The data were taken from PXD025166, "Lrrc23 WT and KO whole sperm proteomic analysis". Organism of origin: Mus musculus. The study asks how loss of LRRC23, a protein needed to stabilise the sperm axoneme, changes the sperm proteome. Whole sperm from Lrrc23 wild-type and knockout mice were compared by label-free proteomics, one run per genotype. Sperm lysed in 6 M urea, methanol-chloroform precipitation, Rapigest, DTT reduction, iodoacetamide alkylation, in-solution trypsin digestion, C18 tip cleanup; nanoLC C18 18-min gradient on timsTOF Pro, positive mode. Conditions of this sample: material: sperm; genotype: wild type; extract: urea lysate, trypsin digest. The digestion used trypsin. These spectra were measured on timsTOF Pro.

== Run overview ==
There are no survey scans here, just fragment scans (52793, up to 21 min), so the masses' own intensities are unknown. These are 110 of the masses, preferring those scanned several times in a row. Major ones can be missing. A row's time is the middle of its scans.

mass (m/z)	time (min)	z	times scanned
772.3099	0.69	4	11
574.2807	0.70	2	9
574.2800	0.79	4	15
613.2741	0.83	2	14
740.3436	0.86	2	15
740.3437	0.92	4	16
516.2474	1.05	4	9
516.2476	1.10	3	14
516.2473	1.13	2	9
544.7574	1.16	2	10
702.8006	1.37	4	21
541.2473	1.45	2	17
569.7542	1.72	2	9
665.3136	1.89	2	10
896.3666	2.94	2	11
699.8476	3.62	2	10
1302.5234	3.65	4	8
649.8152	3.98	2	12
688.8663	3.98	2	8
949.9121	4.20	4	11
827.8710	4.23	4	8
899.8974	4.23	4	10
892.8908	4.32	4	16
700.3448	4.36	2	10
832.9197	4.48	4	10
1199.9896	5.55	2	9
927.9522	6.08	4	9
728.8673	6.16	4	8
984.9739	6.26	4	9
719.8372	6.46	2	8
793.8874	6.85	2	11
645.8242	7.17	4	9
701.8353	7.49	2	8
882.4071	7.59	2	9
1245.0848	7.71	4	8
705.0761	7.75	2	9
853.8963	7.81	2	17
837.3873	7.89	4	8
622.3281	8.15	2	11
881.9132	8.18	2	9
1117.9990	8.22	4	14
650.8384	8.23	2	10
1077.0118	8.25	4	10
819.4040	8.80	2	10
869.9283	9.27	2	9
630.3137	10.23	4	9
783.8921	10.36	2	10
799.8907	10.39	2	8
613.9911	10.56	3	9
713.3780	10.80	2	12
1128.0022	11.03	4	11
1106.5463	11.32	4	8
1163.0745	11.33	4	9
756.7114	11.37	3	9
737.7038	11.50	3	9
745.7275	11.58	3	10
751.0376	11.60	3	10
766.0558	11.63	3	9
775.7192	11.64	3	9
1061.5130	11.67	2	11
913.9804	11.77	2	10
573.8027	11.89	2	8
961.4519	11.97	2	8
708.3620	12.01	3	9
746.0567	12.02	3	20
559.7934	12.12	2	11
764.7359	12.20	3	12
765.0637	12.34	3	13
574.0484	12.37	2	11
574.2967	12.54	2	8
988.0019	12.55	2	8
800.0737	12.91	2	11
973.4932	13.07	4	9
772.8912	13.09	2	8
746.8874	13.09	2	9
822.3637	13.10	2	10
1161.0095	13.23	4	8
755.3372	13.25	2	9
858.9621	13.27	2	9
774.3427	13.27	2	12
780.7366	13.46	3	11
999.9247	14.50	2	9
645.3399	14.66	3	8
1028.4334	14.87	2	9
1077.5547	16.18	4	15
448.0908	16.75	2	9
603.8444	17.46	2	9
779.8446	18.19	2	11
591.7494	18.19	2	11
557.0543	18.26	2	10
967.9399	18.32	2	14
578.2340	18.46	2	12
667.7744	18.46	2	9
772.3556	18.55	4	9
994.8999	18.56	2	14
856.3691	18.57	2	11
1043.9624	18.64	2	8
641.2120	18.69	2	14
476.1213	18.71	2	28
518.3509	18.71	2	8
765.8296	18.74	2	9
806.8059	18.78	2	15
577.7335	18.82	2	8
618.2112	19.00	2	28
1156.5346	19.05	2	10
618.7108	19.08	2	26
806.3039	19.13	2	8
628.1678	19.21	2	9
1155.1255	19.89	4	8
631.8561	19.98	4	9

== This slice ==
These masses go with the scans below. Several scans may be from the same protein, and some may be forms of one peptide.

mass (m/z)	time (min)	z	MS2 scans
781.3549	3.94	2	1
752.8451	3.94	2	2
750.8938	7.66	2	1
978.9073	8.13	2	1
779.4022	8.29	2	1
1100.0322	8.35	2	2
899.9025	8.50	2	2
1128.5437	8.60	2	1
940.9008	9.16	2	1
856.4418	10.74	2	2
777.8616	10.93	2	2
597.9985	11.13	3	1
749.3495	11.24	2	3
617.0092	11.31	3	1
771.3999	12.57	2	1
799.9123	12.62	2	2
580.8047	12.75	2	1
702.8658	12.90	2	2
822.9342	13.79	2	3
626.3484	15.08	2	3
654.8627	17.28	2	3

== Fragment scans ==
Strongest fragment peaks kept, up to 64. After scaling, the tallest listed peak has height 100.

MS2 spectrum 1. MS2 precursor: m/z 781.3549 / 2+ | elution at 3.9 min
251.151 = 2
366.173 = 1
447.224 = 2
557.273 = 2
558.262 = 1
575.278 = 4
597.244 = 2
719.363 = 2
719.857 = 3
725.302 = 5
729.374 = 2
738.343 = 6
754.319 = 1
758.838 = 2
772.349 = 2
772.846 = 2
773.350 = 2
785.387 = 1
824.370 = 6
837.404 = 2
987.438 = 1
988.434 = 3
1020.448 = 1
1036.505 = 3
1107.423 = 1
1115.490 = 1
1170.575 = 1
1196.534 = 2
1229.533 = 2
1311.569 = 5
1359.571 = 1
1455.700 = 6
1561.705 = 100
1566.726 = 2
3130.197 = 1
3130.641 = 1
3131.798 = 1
What each peak is: 447.22 y3 +NE[Carbamidomethyl]K; 575.28 y4 +Q; 738.34 y5 +Y; 837.40 y6 +V; 1036.51 y8 +AQ; 1196.53 y9 +C[Carbamidomethyl]; 1311.57 y10 +D; 251.15 b2 +HI; 366.17 b3 +D; 597.24 b5 +C[Carbamidomethyl]A; 725.30 b6 +Q; 824.37 b7 +V; 987.44 b8 +Y; 1115.49 b9 +Q; 1229.53 b10 +N; 557.27 y4-H2O; 772.35 precursor-H2O²⁺; 772.85 precursor-NH3²⁺; 1561.71 precursor; 773.35 precursor-NH3²⁺ iso1
Top hit: HIDC[Carbamidomethyl]AQVYQNE[Carbamidomethyl]K - 70%
Protein: Aldo-keto reductase family 1 member B1 (Akr1b1, P45376), if the peptide is right

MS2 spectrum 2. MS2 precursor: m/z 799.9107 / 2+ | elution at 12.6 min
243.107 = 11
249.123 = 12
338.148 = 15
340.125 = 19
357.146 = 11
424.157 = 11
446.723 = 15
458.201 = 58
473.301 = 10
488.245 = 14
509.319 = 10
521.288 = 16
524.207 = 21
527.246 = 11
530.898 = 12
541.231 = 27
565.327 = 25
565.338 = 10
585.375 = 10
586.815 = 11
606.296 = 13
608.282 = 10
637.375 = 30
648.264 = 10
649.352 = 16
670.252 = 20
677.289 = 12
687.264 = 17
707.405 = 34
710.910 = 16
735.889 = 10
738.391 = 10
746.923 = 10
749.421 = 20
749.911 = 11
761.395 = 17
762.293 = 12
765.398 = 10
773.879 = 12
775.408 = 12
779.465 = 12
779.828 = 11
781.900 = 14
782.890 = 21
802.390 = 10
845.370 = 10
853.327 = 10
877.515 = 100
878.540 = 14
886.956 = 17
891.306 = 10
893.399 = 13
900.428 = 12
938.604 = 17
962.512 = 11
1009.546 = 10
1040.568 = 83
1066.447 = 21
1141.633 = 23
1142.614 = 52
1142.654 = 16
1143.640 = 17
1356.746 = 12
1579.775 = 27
What each peak is: 565.34 y5; 707.41 y7 +AA; 877.52 y9 +GL; 1040.57 y10 +Y; 1141.63 y11 +T; 735.89 y14²⁺ +NNT; 243.11 b2 +[Carbamidomethyl]-AN; 357.15 b3 +N; 458.20 b4 +T; 340.13 b3-NH3; 541.23 b5-H2O; 762.29 b7-NH3
Top hit: [Carbamidomethyl]-ANNTTYGLAAGLFTK - 85%
Protein: Aldehyde dehydrogenase 1A1 (Aldh1a1, P24549)

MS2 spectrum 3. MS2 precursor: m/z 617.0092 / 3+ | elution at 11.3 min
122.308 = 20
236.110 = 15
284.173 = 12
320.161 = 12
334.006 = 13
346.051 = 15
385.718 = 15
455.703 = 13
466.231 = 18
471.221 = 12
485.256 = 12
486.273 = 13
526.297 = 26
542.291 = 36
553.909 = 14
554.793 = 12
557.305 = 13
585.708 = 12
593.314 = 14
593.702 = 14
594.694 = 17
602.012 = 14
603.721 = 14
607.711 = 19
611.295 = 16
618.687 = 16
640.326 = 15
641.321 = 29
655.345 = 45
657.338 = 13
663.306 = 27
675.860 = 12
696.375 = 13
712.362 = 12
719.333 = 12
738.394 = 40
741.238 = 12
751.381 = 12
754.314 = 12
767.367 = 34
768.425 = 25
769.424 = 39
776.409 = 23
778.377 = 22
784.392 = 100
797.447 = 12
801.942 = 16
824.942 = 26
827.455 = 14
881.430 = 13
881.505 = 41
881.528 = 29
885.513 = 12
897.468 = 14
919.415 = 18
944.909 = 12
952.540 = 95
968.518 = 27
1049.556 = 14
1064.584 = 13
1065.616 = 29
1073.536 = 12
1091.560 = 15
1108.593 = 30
What each peak is: 284.17 y2 +HK; 526.30 y4 +EL; 655.35 y5 +E; 768.43 y6 +I; 881.51 y7 +L; 952.54 y8 +A; 1065.62 y9 +L; 542.29 b5; 784.39 b7 +NQ; 897.47 b8 +L; 968.52 b9 +A; 320.16 b6-NH3²⁺; 767.37 b7-NH3; 1064.58 b10-NH3; 485.26 int. LIEE
Top hit: [Carbamidomethyl]-KLDAGNQLALIEELHK - 50%; else K[Carbamidomethyl]LDAGNQLALIEELHK - 10%; else KLD[Carbamidomethyl]AGNQLALIEELHK - 10%
Protein: Stalled ribosome sensor GCN1 (Gcn1, E9PVA8), if the peptide is right

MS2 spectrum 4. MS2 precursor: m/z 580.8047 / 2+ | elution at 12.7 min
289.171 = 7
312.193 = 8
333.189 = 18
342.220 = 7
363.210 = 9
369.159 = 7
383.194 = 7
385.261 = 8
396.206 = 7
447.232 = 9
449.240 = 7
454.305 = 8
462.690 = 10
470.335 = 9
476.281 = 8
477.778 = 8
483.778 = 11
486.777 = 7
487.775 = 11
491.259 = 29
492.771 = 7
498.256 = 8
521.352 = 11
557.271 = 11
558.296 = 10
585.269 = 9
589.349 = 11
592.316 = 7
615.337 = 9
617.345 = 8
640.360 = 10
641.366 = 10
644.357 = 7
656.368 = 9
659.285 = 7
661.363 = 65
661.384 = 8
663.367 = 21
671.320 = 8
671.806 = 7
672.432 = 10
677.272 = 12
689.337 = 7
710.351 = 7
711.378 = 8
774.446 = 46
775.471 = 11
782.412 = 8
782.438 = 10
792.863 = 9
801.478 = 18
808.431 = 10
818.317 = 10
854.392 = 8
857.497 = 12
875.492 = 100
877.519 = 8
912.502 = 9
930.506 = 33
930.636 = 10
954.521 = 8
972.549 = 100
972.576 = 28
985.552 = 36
What each peak is: 333.19 y2 +WK; 491.26 y4 +GT; 661.36 y6 +GL; 774.45 y7 +L; 875.49 y8 +T; 972.55 y9 +P; 486.78 y9²⁺; 557.27 b5; 369.16 b3-H2O
Top hit: [Carbamidomethyl]-MPTLGLGTWK - 75%; else M[Carbamidomethyl]PTLGLGTWK - 10%
Protein: Aldo-keto reductase family 1 member B1 (Akr1b1, P45376)

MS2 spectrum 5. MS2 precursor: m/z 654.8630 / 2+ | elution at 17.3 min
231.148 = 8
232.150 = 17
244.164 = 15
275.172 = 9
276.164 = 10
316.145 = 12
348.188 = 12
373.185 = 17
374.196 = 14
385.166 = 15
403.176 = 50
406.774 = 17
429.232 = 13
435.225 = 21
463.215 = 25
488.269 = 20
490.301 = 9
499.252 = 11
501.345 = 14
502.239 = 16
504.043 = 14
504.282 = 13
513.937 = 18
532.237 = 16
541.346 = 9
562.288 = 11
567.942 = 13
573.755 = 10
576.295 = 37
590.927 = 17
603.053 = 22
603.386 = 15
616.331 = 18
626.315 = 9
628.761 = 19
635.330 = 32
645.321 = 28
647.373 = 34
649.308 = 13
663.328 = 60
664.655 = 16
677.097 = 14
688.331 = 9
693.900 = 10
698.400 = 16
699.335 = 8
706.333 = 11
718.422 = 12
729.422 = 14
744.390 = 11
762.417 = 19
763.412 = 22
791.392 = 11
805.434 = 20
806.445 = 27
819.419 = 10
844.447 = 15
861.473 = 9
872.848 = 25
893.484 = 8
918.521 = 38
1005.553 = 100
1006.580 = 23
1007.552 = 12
What each peak is: 244.16 y2 +PK; 490.30 y4 +FV; 603.39 y5 +L; 718.42 y6 +D; 805.43 y7 +S; 918.52 y8 +I; 1005.55 y9 +S; 504.28 b4; 706.33 b6 +SD; 819.42 b7 +L; 373.19 b3-H2O; 688.33 b6-H2O; 276.16 a2; 429.23 int. ISDL; 463.22 int. SDLF
Top hit: [Carbamidomethyl]-FVSISDLFVPK - 70%
Protein: Rab GDP dissociation inhibitor beta (Gdi2, Q61598), if the peptide is right

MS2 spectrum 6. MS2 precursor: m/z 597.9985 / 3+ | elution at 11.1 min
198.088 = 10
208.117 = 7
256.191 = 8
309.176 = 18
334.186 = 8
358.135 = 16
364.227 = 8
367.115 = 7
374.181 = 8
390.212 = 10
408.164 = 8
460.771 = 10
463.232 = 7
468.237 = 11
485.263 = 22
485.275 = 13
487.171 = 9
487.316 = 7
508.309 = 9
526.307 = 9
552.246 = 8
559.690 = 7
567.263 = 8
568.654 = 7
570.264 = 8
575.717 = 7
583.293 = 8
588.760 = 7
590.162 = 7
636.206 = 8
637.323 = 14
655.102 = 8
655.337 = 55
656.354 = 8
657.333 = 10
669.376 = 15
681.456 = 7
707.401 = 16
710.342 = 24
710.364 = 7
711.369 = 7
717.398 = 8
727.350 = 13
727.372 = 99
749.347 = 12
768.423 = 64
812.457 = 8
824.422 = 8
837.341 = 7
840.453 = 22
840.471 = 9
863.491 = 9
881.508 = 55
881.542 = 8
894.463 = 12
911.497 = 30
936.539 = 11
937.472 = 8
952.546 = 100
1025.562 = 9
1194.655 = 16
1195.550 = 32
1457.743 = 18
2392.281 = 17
What each peak is: 526.31 y4; 655.34 y5 +E; 768.42 y6 +I; 881.51 y7 +L; 952.55 y8 +A; 485.28 b5; 727.37 b7 +NQ; 840.45 b8 +L; 911.50 b9 +A; 637.32 y5-H2O; 863.49 y7-H2O; 468.24 b5-NH3; 710.34 b7-NH3; 894.46 b9-NH3; 812.46 a8; 358.14 int. DAGN; 485.26 int. LIEE
Top hit: KLDAGNQLALIEELHK - 90%
Protein: Stalled ribosome sensor GCN1 (Gcn1, E9PVA8)

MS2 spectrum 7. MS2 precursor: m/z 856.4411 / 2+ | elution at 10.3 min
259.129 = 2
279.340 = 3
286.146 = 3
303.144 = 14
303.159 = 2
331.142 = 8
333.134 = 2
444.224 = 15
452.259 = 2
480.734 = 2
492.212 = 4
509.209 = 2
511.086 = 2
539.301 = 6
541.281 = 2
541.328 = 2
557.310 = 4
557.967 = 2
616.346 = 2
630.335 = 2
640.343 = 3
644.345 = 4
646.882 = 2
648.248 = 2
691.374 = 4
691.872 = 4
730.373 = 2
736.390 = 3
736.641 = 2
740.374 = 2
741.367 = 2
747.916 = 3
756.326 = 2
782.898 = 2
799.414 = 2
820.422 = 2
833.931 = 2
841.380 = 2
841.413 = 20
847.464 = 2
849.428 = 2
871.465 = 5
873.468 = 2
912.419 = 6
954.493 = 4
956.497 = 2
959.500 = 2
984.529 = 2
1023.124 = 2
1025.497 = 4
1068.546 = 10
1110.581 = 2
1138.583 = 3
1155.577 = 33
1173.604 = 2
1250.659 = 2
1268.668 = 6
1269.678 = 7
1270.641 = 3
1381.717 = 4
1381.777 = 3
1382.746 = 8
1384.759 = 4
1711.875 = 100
What each peak is: 452.26 y4; 539.30 y5 +S; 640.34 y6 +T; 841.41 y8 +SN; 954.49 y9 +L; 1068.55 y10 +N; 1155.58 y11 +S; 1268.67 y12 +L; 1381.72 y13 +L; 691.37 y13²⁺; 747.92 y14²⁺ +I; 331.14 b2 +[Carbamidomethyl]-C[Carbamidomethyl]I; 444.22 b3 +L; 557.31 b4 +L; 644.35 b5 +S; 871.47 b7 +NL; 1173.60 b10 +SNT; 1250.66 y12-H2O; 740.37 b6-H2O; 741.37 b6-NH3; 303.14 a2; 616.35 a5; 1711.88 precursor; 691.87 y13²⁺ iso1; 1269.68 y12 iso1
Top hit: [Carbamidomethyl]-C[Carbamidomethyl]ILLSNLSNTSHAPK - 90%
Protein: Fatty acid synthase (Fasn, P19096)

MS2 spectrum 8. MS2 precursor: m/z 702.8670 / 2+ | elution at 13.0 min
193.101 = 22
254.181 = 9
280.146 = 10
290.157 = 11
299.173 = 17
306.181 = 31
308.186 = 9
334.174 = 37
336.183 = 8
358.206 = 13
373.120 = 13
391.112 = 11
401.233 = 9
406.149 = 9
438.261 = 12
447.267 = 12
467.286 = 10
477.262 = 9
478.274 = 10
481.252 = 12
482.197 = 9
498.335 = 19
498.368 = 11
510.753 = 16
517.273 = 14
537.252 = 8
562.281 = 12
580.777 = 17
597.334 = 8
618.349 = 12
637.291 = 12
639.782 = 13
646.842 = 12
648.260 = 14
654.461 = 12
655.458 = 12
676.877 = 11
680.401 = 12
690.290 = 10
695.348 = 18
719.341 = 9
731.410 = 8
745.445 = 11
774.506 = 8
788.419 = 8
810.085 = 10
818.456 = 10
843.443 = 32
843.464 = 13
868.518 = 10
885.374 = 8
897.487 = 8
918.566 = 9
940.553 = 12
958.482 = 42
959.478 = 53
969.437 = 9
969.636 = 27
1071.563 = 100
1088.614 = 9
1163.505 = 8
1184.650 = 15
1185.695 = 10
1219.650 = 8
What each peak is: 498.34 y4; 843.44 y7 +NC[Carbamidomethyl]A; 958.48 y8 +D; 1071.56 y9 +L; 1184.65 y10 +L; 334.17 b2 +[Carbamidomethyl]-YL; 447.27 b3 +L; 562.28 b4 +D; 306.18 a2
Top hit: [Carbamidomethyl]-YLLDNC[Carbamidomethyl]APLLR - 80%
Protein: Stalled ribosome sensor GCN1 (Gcn1, E9PVA8), if the peptide is right

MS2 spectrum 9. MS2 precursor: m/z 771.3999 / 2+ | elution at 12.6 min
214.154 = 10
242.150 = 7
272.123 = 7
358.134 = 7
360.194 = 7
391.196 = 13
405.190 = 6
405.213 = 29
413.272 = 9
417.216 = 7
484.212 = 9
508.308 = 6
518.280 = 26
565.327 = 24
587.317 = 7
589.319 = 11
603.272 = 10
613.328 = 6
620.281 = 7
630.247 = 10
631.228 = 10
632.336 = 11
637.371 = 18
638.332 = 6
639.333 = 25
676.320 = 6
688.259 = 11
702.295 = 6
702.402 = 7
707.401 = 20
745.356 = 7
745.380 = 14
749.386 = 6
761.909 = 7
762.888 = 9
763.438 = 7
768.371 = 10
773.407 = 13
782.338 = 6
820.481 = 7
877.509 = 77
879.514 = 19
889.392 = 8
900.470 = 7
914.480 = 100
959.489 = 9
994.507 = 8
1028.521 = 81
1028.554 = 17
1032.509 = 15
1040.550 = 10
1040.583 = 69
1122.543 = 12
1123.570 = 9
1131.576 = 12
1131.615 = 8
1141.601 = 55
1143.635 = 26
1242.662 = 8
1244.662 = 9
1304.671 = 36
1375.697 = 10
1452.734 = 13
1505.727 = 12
Against scan 2, the neutral mass is about 57.02 Da lighter. Shared peaks include that scan's y5, y7, y9 and y10.
What each peak is: 508.31 y4; 565.33 y5 +G; 707.40 y7 +AA; 820.48 y8 +L; 877.51 y9 +G; 1040.58 y10 +Y; 1141.60 y11 +T; 1242.66 y12 +T; 613.33 y12-NH3²⁺; 1452.73 y14-H2O; 484.21 b5-H2O; 889.39 b9-NH3; 762.89 precursor-NH3²⁺
Top hit: ANNTTYGLAAGLFTK - 99%
Protein: Aldehyde dehydrogenase 1A1 (Aldh1a1, P24549)

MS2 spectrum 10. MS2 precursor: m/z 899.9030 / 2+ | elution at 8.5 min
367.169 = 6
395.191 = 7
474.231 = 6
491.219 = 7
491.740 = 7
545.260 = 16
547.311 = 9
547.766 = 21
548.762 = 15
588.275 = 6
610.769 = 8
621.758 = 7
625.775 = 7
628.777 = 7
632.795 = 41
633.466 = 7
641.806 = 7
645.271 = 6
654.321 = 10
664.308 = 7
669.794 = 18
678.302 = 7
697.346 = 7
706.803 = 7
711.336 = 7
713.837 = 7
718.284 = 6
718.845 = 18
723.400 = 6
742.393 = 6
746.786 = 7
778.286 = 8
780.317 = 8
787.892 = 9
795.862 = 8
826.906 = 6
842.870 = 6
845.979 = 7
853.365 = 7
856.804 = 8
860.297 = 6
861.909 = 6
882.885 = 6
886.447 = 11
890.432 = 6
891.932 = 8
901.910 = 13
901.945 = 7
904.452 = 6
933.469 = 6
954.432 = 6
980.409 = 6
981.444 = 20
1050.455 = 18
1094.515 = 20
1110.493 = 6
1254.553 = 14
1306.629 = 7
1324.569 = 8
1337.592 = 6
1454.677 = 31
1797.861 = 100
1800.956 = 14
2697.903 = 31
What each peak is: 545.26 y4; 367.17 b3 +HTQ; 853.37 b9; 981.44 b10 +Q; 491.22 b10²⁺; 1094.52 b11 +L; 547.77 b11²⁺; 1254.55 b12 +C[Carbamidomethyl]; 678.30 b13²⁺ +T; 1454.68 b14 +V; 1337.59 b13-H2O; 669.79 b13-NH3²⁺; 718.85 b14-H2O²⁺
Top hit: HTQPSSSGAQLC[Carbamidomethyl]TVYY - 90%
Protein: Fatty acid synthase (Fasn, P19096)

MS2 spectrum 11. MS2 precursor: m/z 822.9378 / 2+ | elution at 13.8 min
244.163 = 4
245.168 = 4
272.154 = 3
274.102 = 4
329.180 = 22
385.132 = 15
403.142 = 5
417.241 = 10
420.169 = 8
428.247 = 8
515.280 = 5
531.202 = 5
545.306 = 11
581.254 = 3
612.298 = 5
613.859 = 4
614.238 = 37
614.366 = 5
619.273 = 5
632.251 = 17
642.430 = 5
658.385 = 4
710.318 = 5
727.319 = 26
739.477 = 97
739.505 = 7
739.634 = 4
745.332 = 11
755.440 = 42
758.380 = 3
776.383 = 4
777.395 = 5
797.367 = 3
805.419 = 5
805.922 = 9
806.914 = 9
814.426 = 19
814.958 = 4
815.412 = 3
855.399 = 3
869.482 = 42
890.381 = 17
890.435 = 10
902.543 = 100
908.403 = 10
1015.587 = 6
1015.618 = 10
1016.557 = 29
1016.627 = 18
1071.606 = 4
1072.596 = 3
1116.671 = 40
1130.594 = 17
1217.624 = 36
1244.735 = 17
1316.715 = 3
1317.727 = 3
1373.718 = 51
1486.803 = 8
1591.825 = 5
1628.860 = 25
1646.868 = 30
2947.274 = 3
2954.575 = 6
What each peak is: 417.24 y3 +IER; 545.31 y4 +Q; 658.39 y5 +L; 755.44 y6 +P; 869.48 y7 +N; 1016.56 y8 +F; 1130.59 y9 +N; 1217.62 y10 +S; 1316.72 y11 +V; 1373.72 y12 +G; 1486.80 y13 +I; 329.18 b3 +[Carbamidomethyl]-TIG; 428.25 b4 +V; 515.28 b5 +S; 776.38 b7 +NF; 890.44 b8 +N; 612.30 b6-NH3; 758.38 b7-H2O; 244.16 a2; 814.43 precursor-NH3²⁺; 1317.73 y11 iso1
Top hit: [Carbamidomethyl]-TIGVSNFNPLQIER - 80%
Protein: Aldo-keto reductase family 1 member B1 (Akr1b1, P45376), if the peptide is right

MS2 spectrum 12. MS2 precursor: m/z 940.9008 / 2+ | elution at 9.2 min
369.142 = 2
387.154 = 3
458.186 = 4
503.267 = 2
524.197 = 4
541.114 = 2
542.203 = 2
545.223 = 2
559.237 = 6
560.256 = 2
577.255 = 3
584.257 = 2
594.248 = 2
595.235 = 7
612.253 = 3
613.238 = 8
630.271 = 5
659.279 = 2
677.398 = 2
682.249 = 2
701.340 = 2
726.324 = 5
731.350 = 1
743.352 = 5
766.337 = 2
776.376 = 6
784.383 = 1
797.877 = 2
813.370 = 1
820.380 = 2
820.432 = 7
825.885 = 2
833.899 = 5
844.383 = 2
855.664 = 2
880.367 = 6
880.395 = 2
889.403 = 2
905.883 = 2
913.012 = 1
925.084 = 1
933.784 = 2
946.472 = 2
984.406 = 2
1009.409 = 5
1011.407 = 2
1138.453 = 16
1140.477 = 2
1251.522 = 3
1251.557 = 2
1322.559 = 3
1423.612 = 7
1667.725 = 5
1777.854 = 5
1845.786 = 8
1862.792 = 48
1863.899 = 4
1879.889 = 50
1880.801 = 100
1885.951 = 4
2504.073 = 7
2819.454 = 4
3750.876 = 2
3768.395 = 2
What each peak is: 577.26 y4; 880.37 y7 +DST; 1009.41 y8 +E; 1138.45 y9 +E; 1251.52 y10 +L; 1322.56 y11 +A; 1423.61 y12 +T; 387.15 b3 +QEE; 458.19 b4 +A; 559.24 b5 +T; 630.27 b6 +A; 743.35 b7 +L; 369.14 b3-H2O; 542.20 b5-NH3; 612.25 b6-H2O; 613.24 b6-NH3; 726.32 b7-NH3; 984.41 b9-NH3; 1880.80 precursor
Top hit: QEEATALEEDSTDWEK - 99%
Protein: Synapse-associated protein 1 (Syap1, Q9D5V6)

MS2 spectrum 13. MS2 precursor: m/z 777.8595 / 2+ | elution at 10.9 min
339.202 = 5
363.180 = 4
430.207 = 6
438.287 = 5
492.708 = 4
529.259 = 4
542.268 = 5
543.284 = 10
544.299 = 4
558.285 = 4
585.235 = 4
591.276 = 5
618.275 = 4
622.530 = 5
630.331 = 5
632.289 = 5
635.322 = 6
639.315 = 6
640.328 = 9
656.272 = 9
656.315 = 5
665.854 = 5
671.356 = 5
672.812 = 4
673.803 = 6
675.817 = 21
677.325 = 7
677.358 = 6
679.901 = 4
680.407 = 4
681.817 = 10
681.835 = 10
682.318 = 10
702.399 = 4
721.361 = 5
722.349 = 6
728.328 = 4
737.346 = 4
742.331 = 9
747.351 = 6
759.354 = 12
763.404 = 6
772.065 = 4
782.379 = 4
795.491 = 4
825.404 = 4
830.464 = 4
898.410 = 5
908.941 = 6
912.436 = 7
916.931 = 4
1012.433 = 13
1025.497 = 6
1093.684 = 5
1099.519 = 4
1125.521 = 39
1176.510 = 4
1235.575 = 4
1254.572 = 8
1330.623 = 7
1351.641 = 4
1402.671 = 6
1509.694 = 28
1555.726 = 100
What each peak is: 782.38 y7; 1012.43 y9 +DD; 1125.52 y10 +L; 675.82 y12²⁺ +PQ; 430.21 b3 +[Carbamidomethyl]-FPQ; 543.28 b4 +L; 1235.58 y11-H2O
Top hit: [Carbamidomethyl]-FPQLDDTSFANSR - 40%
Protein: Fatty acid synthase (Fasn, P19096), if the peptide is right

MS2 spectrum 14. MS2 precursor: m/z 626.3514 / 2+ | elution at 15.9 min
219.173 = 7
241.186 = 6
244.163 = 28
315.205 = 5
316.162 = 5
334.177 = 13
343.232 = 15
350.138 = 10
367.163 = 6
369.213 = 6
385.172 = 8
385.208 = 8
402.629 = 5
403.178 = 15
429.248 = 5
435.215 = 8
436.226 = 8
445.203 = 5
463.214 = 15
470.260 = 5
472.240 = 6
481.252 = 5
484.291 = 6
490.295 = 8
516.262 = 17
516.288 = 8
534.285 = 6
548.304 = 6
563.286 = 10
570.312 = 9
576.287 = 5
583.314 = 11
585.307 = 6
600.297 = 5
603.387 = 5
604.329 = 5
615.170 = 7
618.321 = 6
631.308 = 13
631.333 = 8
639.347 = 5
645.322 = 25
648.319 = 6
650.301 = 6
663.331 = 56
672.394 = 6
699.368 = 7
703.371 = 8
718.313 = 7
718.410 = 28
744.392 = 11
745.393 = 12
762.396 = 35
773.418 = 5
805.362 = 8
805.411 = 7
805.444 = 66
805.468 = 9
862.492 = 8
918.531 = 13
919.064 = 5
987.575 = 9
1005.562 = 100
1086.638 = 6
What each peak is: 244.16 y2 +PK; 343.23 y3 +V; 490.30 y4 +F; 603.39 y5 +L; 718.41 y6 +D; 805.44 y7 +S; 918.53 y8 +I; 1005.56 y9 +S; 334.18 b3 +FVS; 534.29 b5 +IS; 762.40 b7 +DL; 1086.64 y10-H2O; 316.16 b3-H2O; 429.25 b4-H2O; 516.29 b5-H2O; 631.31 b6-H2O; 744.39 b7-H2O; 403.18 int. SISD; 463.21 int. SDLF
Top hit: FVSISDLFVPK - 99%
Protein: Rab GDP dissociation inhibitor beta (Gdi2, Q61598)

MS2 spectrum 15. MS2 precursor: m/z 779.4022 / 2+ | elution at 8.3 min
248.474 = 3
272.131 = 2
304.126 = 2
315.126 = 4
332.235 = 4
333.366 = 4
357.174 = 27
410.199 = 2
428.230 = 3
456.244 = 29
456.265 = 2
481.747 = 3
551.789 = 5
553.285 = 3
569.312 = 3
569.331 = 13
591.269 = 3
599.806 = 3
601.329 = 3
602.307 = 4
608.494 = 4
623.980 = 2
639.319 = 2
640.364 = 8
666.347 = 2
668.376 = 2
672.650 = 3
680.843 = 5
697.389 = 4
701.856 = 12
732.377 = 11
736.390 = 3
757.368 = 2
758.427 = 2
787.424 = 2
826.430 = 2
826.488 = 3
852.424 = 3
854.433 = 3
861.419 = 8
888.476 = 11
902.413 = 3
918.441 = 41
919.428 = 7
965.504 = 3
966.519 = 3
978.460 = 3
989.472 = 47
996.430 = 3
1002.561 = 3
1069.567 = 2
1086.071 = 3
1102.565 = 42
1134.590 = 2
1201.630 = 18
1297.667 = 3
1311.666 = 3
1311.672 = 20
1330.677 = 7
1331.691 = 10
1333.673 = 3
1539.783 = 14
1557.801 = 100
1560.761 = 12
What each peak is: 732.38 y6; 861.42 y7 +E; 918.44 y8 +G; 989.47 y9 +A; 1102.57 y10 +L; 551.79 y10²⁺; 1201.63 y11 +V; 1330.68 y12 +E; 357.17 b3 +[Carbamidomethyl]-VAE; 456.24 b4 +V; 569.33 b5 +L; 640.36 b6 +A; 697.39 b7 +G; 826.43 b8 +E; 1557.80 precursor; 1331.69 y12 iso1
Top hit: [Carbamidomethyl]-VAEVLAGEGHLYSR - 70%
Protein: Fatty acid synthase (Fasn, P19096), if the peptide is right

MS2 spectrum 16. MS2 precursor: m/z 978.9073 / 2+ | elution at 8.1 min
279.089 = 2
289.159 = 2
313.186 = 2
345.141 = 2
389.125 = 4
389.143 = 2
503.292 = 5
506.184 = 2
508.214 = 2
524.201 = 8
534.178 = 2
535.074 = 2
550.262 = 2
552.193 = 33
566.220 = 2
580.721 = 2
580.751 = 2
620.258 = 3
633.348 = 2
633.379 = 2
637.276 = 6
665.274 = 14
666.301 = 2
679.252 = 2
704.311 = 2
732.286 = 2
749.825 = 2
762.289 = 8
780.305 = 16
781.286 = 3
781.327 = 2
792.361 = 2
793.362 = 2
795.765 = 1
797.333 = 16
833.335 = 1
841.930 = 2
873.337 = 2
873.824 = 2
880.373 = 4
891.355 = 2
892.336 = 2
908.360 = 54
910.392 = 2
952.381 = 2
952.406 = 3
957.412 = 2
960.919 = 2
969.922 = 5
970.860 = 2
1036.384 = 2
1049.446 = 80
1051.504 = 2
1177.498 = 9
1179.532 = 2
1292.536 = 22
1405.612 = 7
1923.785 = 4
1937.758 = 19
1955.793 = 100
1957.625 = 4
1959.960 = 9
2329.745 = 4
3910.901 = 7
What each peak is: 289.16 y2 +NR; 503.29 y4 +TI; 792.36 y6 +C[Carbamidomethyl]E; 952.41 y7 +C[Carbamidomethyl]; 1049.45 y8 +P; 1177.50 y9 +Q; 1292.54 y10 +D; 1405.61 y11 +L; 389.13 b3 +[Carbamidomethyl]-TDD; 552.19 b4 +Y; 665.27 b5 +L; 780.31 b6 +D; 908.36 b7 +Q; 580.75 y9-NH3²⁺; 891.36 y14-NH3²⁺; 534.18 b4-H2O; 762.29 b6-H2O; 637.28 a5
Top hit: [Carbamidomethyl]-TDDYLDQPC[Carbamidomethyl]C[Carbamidomethyl]ETINR - 70%
Protein: Rab GDP dissociation inhibitor beta (Gdi2, Q61598), if the peptide is right

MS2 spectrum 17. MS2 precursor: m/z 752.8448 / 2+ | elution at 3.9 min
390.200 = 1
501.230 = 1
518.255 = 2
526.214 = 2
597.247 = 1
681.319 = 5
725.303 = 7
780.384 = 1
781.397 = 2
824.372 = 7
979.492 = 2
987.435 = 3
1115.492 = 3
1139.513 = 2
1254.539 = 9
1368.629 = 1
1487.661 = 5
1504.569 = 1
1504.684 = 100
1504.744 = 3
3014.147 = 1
What each peak is: 390.20 y3 +NEK; 518.26 y4 +Q; 681.32 y5 +Y; 780.38 y6 +V; 979.49 y8 +AQ; 1139.51 y9 +C[Carbamidomethyl]; 1254.54 y10 +D; 526.21 b4; 597.25 b5 +A; 725.30 b6 +Q; 824.37 b7 +V; 987.44 b8 +Y; 1115.49 b9 +Q; 501.23 y4-NH3; 1504.68 precursor
Top hit: HIDC[Carbamidomethyl]AQVYQNEK - 99%
Protein: Aldo-keto reductase family 1 member B1 (Akr1b1, P45376)

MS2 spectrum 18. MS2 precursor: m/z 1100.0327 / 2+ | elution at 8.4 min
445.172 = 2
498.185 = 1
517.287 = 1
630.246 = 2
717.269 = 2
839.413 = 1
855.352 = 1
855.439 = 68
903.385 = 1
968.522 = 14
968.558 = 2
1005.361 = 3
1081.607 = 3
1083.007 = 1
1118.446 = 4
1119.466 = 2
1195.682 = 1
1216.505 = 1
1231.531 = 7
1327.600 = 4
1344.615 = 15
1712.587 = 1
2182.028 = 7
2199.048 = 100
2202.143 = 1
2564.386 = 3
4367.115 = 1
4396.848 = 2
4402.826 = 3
What each peak is: 855.44 y7; 968.52 y8 +I; 1081.61 y9 +I; 630.25 b6; 1005.36 b9 +SC[Carbamidomethyl]Q; 1118.45 b10 +I; 1231.53 b11 +I; 1344.62 b12 +I; 1327.60 b12-NH3; 2199.05 precursor
Top hit: NTNDANSC[Carbamidomethyl]QIIIPQNQVNR - 90%
Protein: Rab GDP dissociation inhibitor beta (Gdi2, Q61598) (or a close relative)

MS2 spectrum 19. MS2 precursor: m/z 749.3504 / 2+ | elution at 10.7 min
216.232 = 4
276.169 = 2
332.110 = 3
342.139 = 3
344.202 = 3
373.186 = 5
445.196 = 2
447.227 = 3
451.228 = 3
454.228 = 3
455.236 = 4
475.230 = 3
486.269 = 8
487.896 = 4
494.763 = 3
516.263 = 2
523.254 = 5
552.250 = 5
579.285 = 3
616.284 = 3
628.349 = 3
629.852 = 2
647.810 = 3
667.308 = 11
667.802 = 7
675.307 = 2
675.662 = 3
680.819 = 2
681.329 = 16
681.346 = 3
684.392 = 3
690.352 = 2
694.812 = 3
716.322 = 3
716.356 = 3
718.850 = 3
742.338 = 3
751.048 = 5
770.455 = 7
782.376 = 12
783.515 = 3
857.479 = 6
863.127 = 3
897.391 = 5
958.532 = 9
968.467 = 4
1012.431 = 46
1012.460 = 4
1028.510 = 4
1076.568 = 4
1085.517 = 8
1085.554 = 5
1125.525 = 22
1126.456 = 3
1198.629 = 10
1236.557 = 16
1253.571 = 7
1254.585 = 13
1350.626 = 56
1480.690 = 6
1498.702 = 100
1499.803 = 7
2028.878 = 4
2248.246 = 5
What each peak is: 447.23 y4; 681.33 y6 +SF; 782.38 y7 +T; 1012.43 y9 +DD; 1253.57 y11 +QL; 1350.63 y12 +P; 373.19 b3 +FPQ; 486.27 b4 +L; 716.32 b6 +DD; 1236.56 b11; 667.31 y12-NH3²⁺; 332.11 int. DDT; 454.23 int. PQLD
Top hit: FPQLDDTSFANSR - 99%
Protein: Fatty acid synthase (Fasn, P19096)

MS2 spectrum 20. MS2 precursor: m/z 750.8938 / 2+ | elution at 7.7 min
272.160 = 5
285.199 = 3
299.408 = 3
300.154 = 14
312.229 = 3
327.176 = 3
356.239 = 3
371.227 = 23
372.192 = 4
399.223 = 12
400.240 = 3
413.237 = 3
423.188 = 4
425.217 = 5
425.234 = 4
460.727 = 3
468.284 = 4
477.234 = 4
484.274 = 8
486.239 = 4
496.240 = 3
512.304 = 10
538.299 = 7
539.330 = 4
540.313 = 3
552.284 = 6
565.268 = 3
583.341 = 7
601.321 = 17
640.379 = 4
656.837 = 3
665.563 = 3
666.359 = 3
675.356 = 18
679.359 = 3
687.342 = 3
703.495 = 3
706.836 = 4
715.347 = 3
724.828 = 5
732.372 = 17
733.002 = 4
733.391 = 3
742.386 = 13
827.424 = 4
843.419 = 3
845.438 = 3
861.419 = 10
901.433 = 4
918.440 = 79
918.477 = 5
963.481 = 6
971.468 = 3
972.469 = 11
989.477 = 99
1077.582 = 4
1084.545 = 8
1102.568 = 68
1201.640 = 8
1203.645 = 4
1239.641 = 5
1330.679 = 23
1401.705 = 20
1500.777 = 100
What each peak is: 425.22 y3 +YSR; 538.30 y4 +L; 675.36 y5 +H; 732.37 y6 +G; 861.42 y7 +E; 918.44 y8 +G; 989.48 y9 +A; 1102.57 y10 +L; 1201.64 y11 +V; 601.32 y11²⁺; 1330.68 y12 +E; 1401.71 y13 +A; 300.15 b3 +VAE; 399.22 b4 +V; 512.30 b5 +L; 583.34 b6 +A; 640.38 b7 +G; 963.48 b10 +EGH; 1239.64 b12 +LY; 715.35 y6-NH3; 843.42 y7-H2O; 901.43 y8-NH3; 971.47 y9-H2O; 972.47 y9-NH3; 486.24 y9-H2O²⁺; 1084.55 y10-H2O; 656.84 y12-H2O²⁺; 272.16 a3; 371.23 a4; 742.39 precursor-NH3²⁺; 1500.78 precursor; 413.24 int. AEVL
Top hit: VAEVLAGEGHLYSR - 99%
Protein: Fatty acid synthase (Fasn, P19096)

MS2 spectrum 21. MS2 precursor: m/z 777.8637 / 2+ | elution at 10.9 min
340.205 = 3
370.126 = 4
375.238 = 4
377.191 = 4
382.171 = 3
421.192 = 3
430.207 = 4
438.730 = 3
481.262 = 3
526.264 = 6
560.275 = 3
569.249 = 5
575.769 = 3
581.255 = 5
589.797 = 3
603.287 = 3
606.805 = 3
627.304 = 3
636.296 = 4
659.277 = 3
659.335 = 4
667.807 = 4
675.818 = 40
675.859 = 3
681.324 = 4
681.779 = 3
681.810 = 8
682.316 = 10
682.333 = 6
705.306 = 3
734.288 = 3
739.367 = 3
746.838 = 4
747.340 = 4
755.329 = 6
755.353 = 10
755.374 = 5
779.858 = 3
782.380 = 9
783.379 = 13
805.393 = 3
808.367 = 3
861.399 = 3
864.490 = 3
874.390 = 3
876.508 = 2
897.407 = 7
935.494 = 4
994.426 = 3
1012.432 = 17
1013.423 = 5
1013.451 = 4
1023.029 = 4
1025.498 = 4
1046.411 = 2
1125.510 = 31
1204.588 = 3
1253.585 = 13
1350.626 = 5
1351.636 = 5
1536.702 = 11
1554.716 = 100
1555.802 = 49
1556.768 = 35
Relative to scan 19, this peptide measures about 57.03 Da heavier. The peaks in common include that scan's y6, y7, y9, y11 and y12. Shifted by that mass: that scan's b3 to 430.21.
What each peak is: 681.32 y6; 782.38 y7 +T; 897.41 y8 +D; 1012.43 y9 +D; 1125.51 y10 +L; 1253.59 y11 +Q; 1350.63 y12 +P; 675.82 y12²⁺; 430.21 b3 +[Carbamidomethyl]-FPQ; 874.39 b7; 994.43 y9-H2O; 526.26 b4-NH3; 755.33 b6-H2O; 1554.72 precursor; 1351.64 y12 iso1
Top hit: [Carbamidomethyl]-FPQLDDTSFANSR - 80%
Protein: Fatty acid synthase (Fasn, P19096), if the peptide is right

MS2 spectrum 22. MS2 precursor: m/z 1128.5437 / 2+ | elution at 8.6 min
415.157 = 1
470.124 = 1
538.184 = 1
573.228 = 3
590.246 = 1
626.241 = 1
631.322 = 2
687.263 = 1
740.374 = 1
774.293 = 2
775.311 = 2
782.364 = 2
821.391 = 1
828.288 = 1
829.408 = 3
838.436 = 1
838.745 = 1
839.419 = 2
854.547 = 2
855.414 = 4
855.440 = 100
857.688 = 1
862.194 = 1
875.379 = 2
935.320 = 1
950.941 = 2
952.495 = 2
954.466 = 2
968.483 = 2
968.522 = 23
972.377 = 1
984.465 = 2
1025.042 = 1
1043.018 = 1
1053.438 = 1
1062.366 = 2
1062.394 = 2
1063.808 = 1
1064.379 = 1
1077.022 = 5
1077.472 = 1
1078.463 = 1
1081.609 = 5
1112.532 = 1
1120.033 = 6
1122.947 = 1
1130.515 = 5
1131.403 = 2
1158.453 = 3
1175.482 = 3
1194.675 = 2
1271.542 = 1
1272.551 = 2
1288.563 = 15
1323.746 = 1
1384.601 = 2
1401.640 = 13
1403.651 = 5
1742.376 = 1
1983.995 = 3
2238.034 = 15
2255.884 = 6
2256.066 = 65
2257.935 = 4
Relative to scan 18, this peptide measures about 57.02 Da heavier. Shared peaks include that scan's y7, y8 and y9. Shifted by that mass: that scan's b6 to 687.26, b9 to 1062.39, b10 to 1175.48, b11 to 1288.56, b12 to 1401.64.
What each peak is: 855.44 y7; 968.52 y8 +I; 1081.61 y9 +I; 1194.68 y10 +I; 1984.00 y17; 1043.02 y18²⁺ +T; 573.23 b5; 687.26 b6 +N; 774.29 b7 +S; 1062.39 b9 +C[Carbamidomethyl]Q; 1175.48 b10 +I; 1288.56 b11 +I; 1401.64 b12 +I; 1158.45 b10-NH3; 1271.54 b11-NH3; 1384.60 b12-NH3; 1120.03 precursor-NH3²⁺; 2256.07 precursor; 415.16 int. NDAN; 1272.55 b11-NH3 iso1
Top hit: [Carbamidomethyl]-NTNDANSC[Carbamidomethyl]QIIIPQNQVNR - 60%; else NTND[Carbamidomethyl]ANSC[Carbamidomethyl]QIIIPQNQVNR - 10%
Protein: Rab GDP dissociation inhibitor beta (Gdi2, Q61598) (or a close relative), if the peptide is right

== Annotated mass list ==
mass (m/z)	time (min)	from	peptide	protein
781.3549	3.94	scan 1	HIDC[Carbamidomethyl]AQVYQNE[Carbamidomethyl]K (uncertain)	Akr1b1, if the peptide is right
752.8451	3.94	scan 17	HIDC[Carbamidomethyl]AQVYQNEK	Akr1b1
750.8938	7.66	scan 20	VAEVLAGEGHLYSR	Fasn
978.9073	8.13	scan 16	[Carbamidomethyl]-TDDYLDQPC[Carbamidomethyl]C[Carbamidomethyl]ETINR (uncertain)	Gdi2, if the peptide is right
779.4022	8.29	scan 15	[Carbamidomethyl]-VAEVLAGEGHLYSR (uncertain)	Fasn, if the peptide is right
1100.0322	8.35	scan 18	NTNDANSC[Carbamidomethyl]QIIIPQNQVNR	Gdi2 (or a close relative)
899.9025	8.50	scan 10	HTQPSSSGAQLC[Carbamidomethyl]TVYY	Fasn
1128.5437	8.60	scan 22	[Carbamidomethyl]-NTNDANSC[Carbamidomethyl]QIIIPQNQVNR (uncertain)	Gdi2 (or a close relative), if the peptide is right
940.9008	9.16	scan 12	QEEATALEEDSTDWEK	Syap1
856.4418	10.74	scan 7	[Carbamidomethyl]-C[Carbamidomethyl]ILLSNLSNTSHAPK	Fasn
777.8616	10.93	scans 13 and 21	[Carbamidomethyl]-FPQLDDTSFANSR (uncertain)	Fasn, if the peptide is right
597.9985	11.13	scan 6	KLDAGNQLALIEELHK	Gcn1
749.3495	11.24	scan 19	FPQLDDTSFANSR	Fasn
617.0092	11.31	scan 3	[Carbamidomethyl]-KLDAGNQLALIEELHK (only a guess)	Gcn1, if the peptide is right
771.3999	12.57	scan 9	ANNTTYGLAAGLFTK	Aldh1a1
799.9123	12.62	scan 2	[Carbamidomethyl]-ANNTTYGLAAGLFTK	Aldh1a1
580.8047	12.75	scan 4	[Carbamidomethyl]-MPTLGLGTWK (site uncertain)	Akr1b1
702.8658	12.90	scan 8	[Carbamidomethyl]-YLLDNC[Carbamidomethyl]APLLR (uncertain)	Gcn1, if the peptide is right
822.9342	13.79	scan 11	[Carbamidomethyl]-TIGVSNFNPLQIER (uncertain)	Akr1b1, if the peptide is right
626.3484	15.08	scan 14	FVSISDLFVPK	Gdi2
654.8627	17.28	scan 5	[Carbamidomethyl]-FVSISDLFVPK (uncertain)	Gdi2, if the peptide is right

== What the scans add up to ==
- Scans 4 and 17: 2 peptides of Aldo-keto reductase family 1 member B1 (Akr1b1, P45376). These scans cover residues 13-22 and 42-53 of its 316 residues. Scans 1 and 11 may belong here too.
- Scans 7, 10, 19 and 20: 4 peptides of Fatty acid synthase (Fasn, P19096). These scans cover residues 1237-1250, 1464-1478, 1546-1561 and 1705-1717 of its 2504 residues. Scans 13, 15 and 21 may belong here too.
- Scans 14 and 18: 2 peptides of Rab GDP dissociation inhibitor beta (Gdi2, Q61598). These scans cover residues 310-328 and 380-390 of its 445 residues. 1 of the peptides could also come from a close relative. Scans 5, 16 and 22 may belong here too.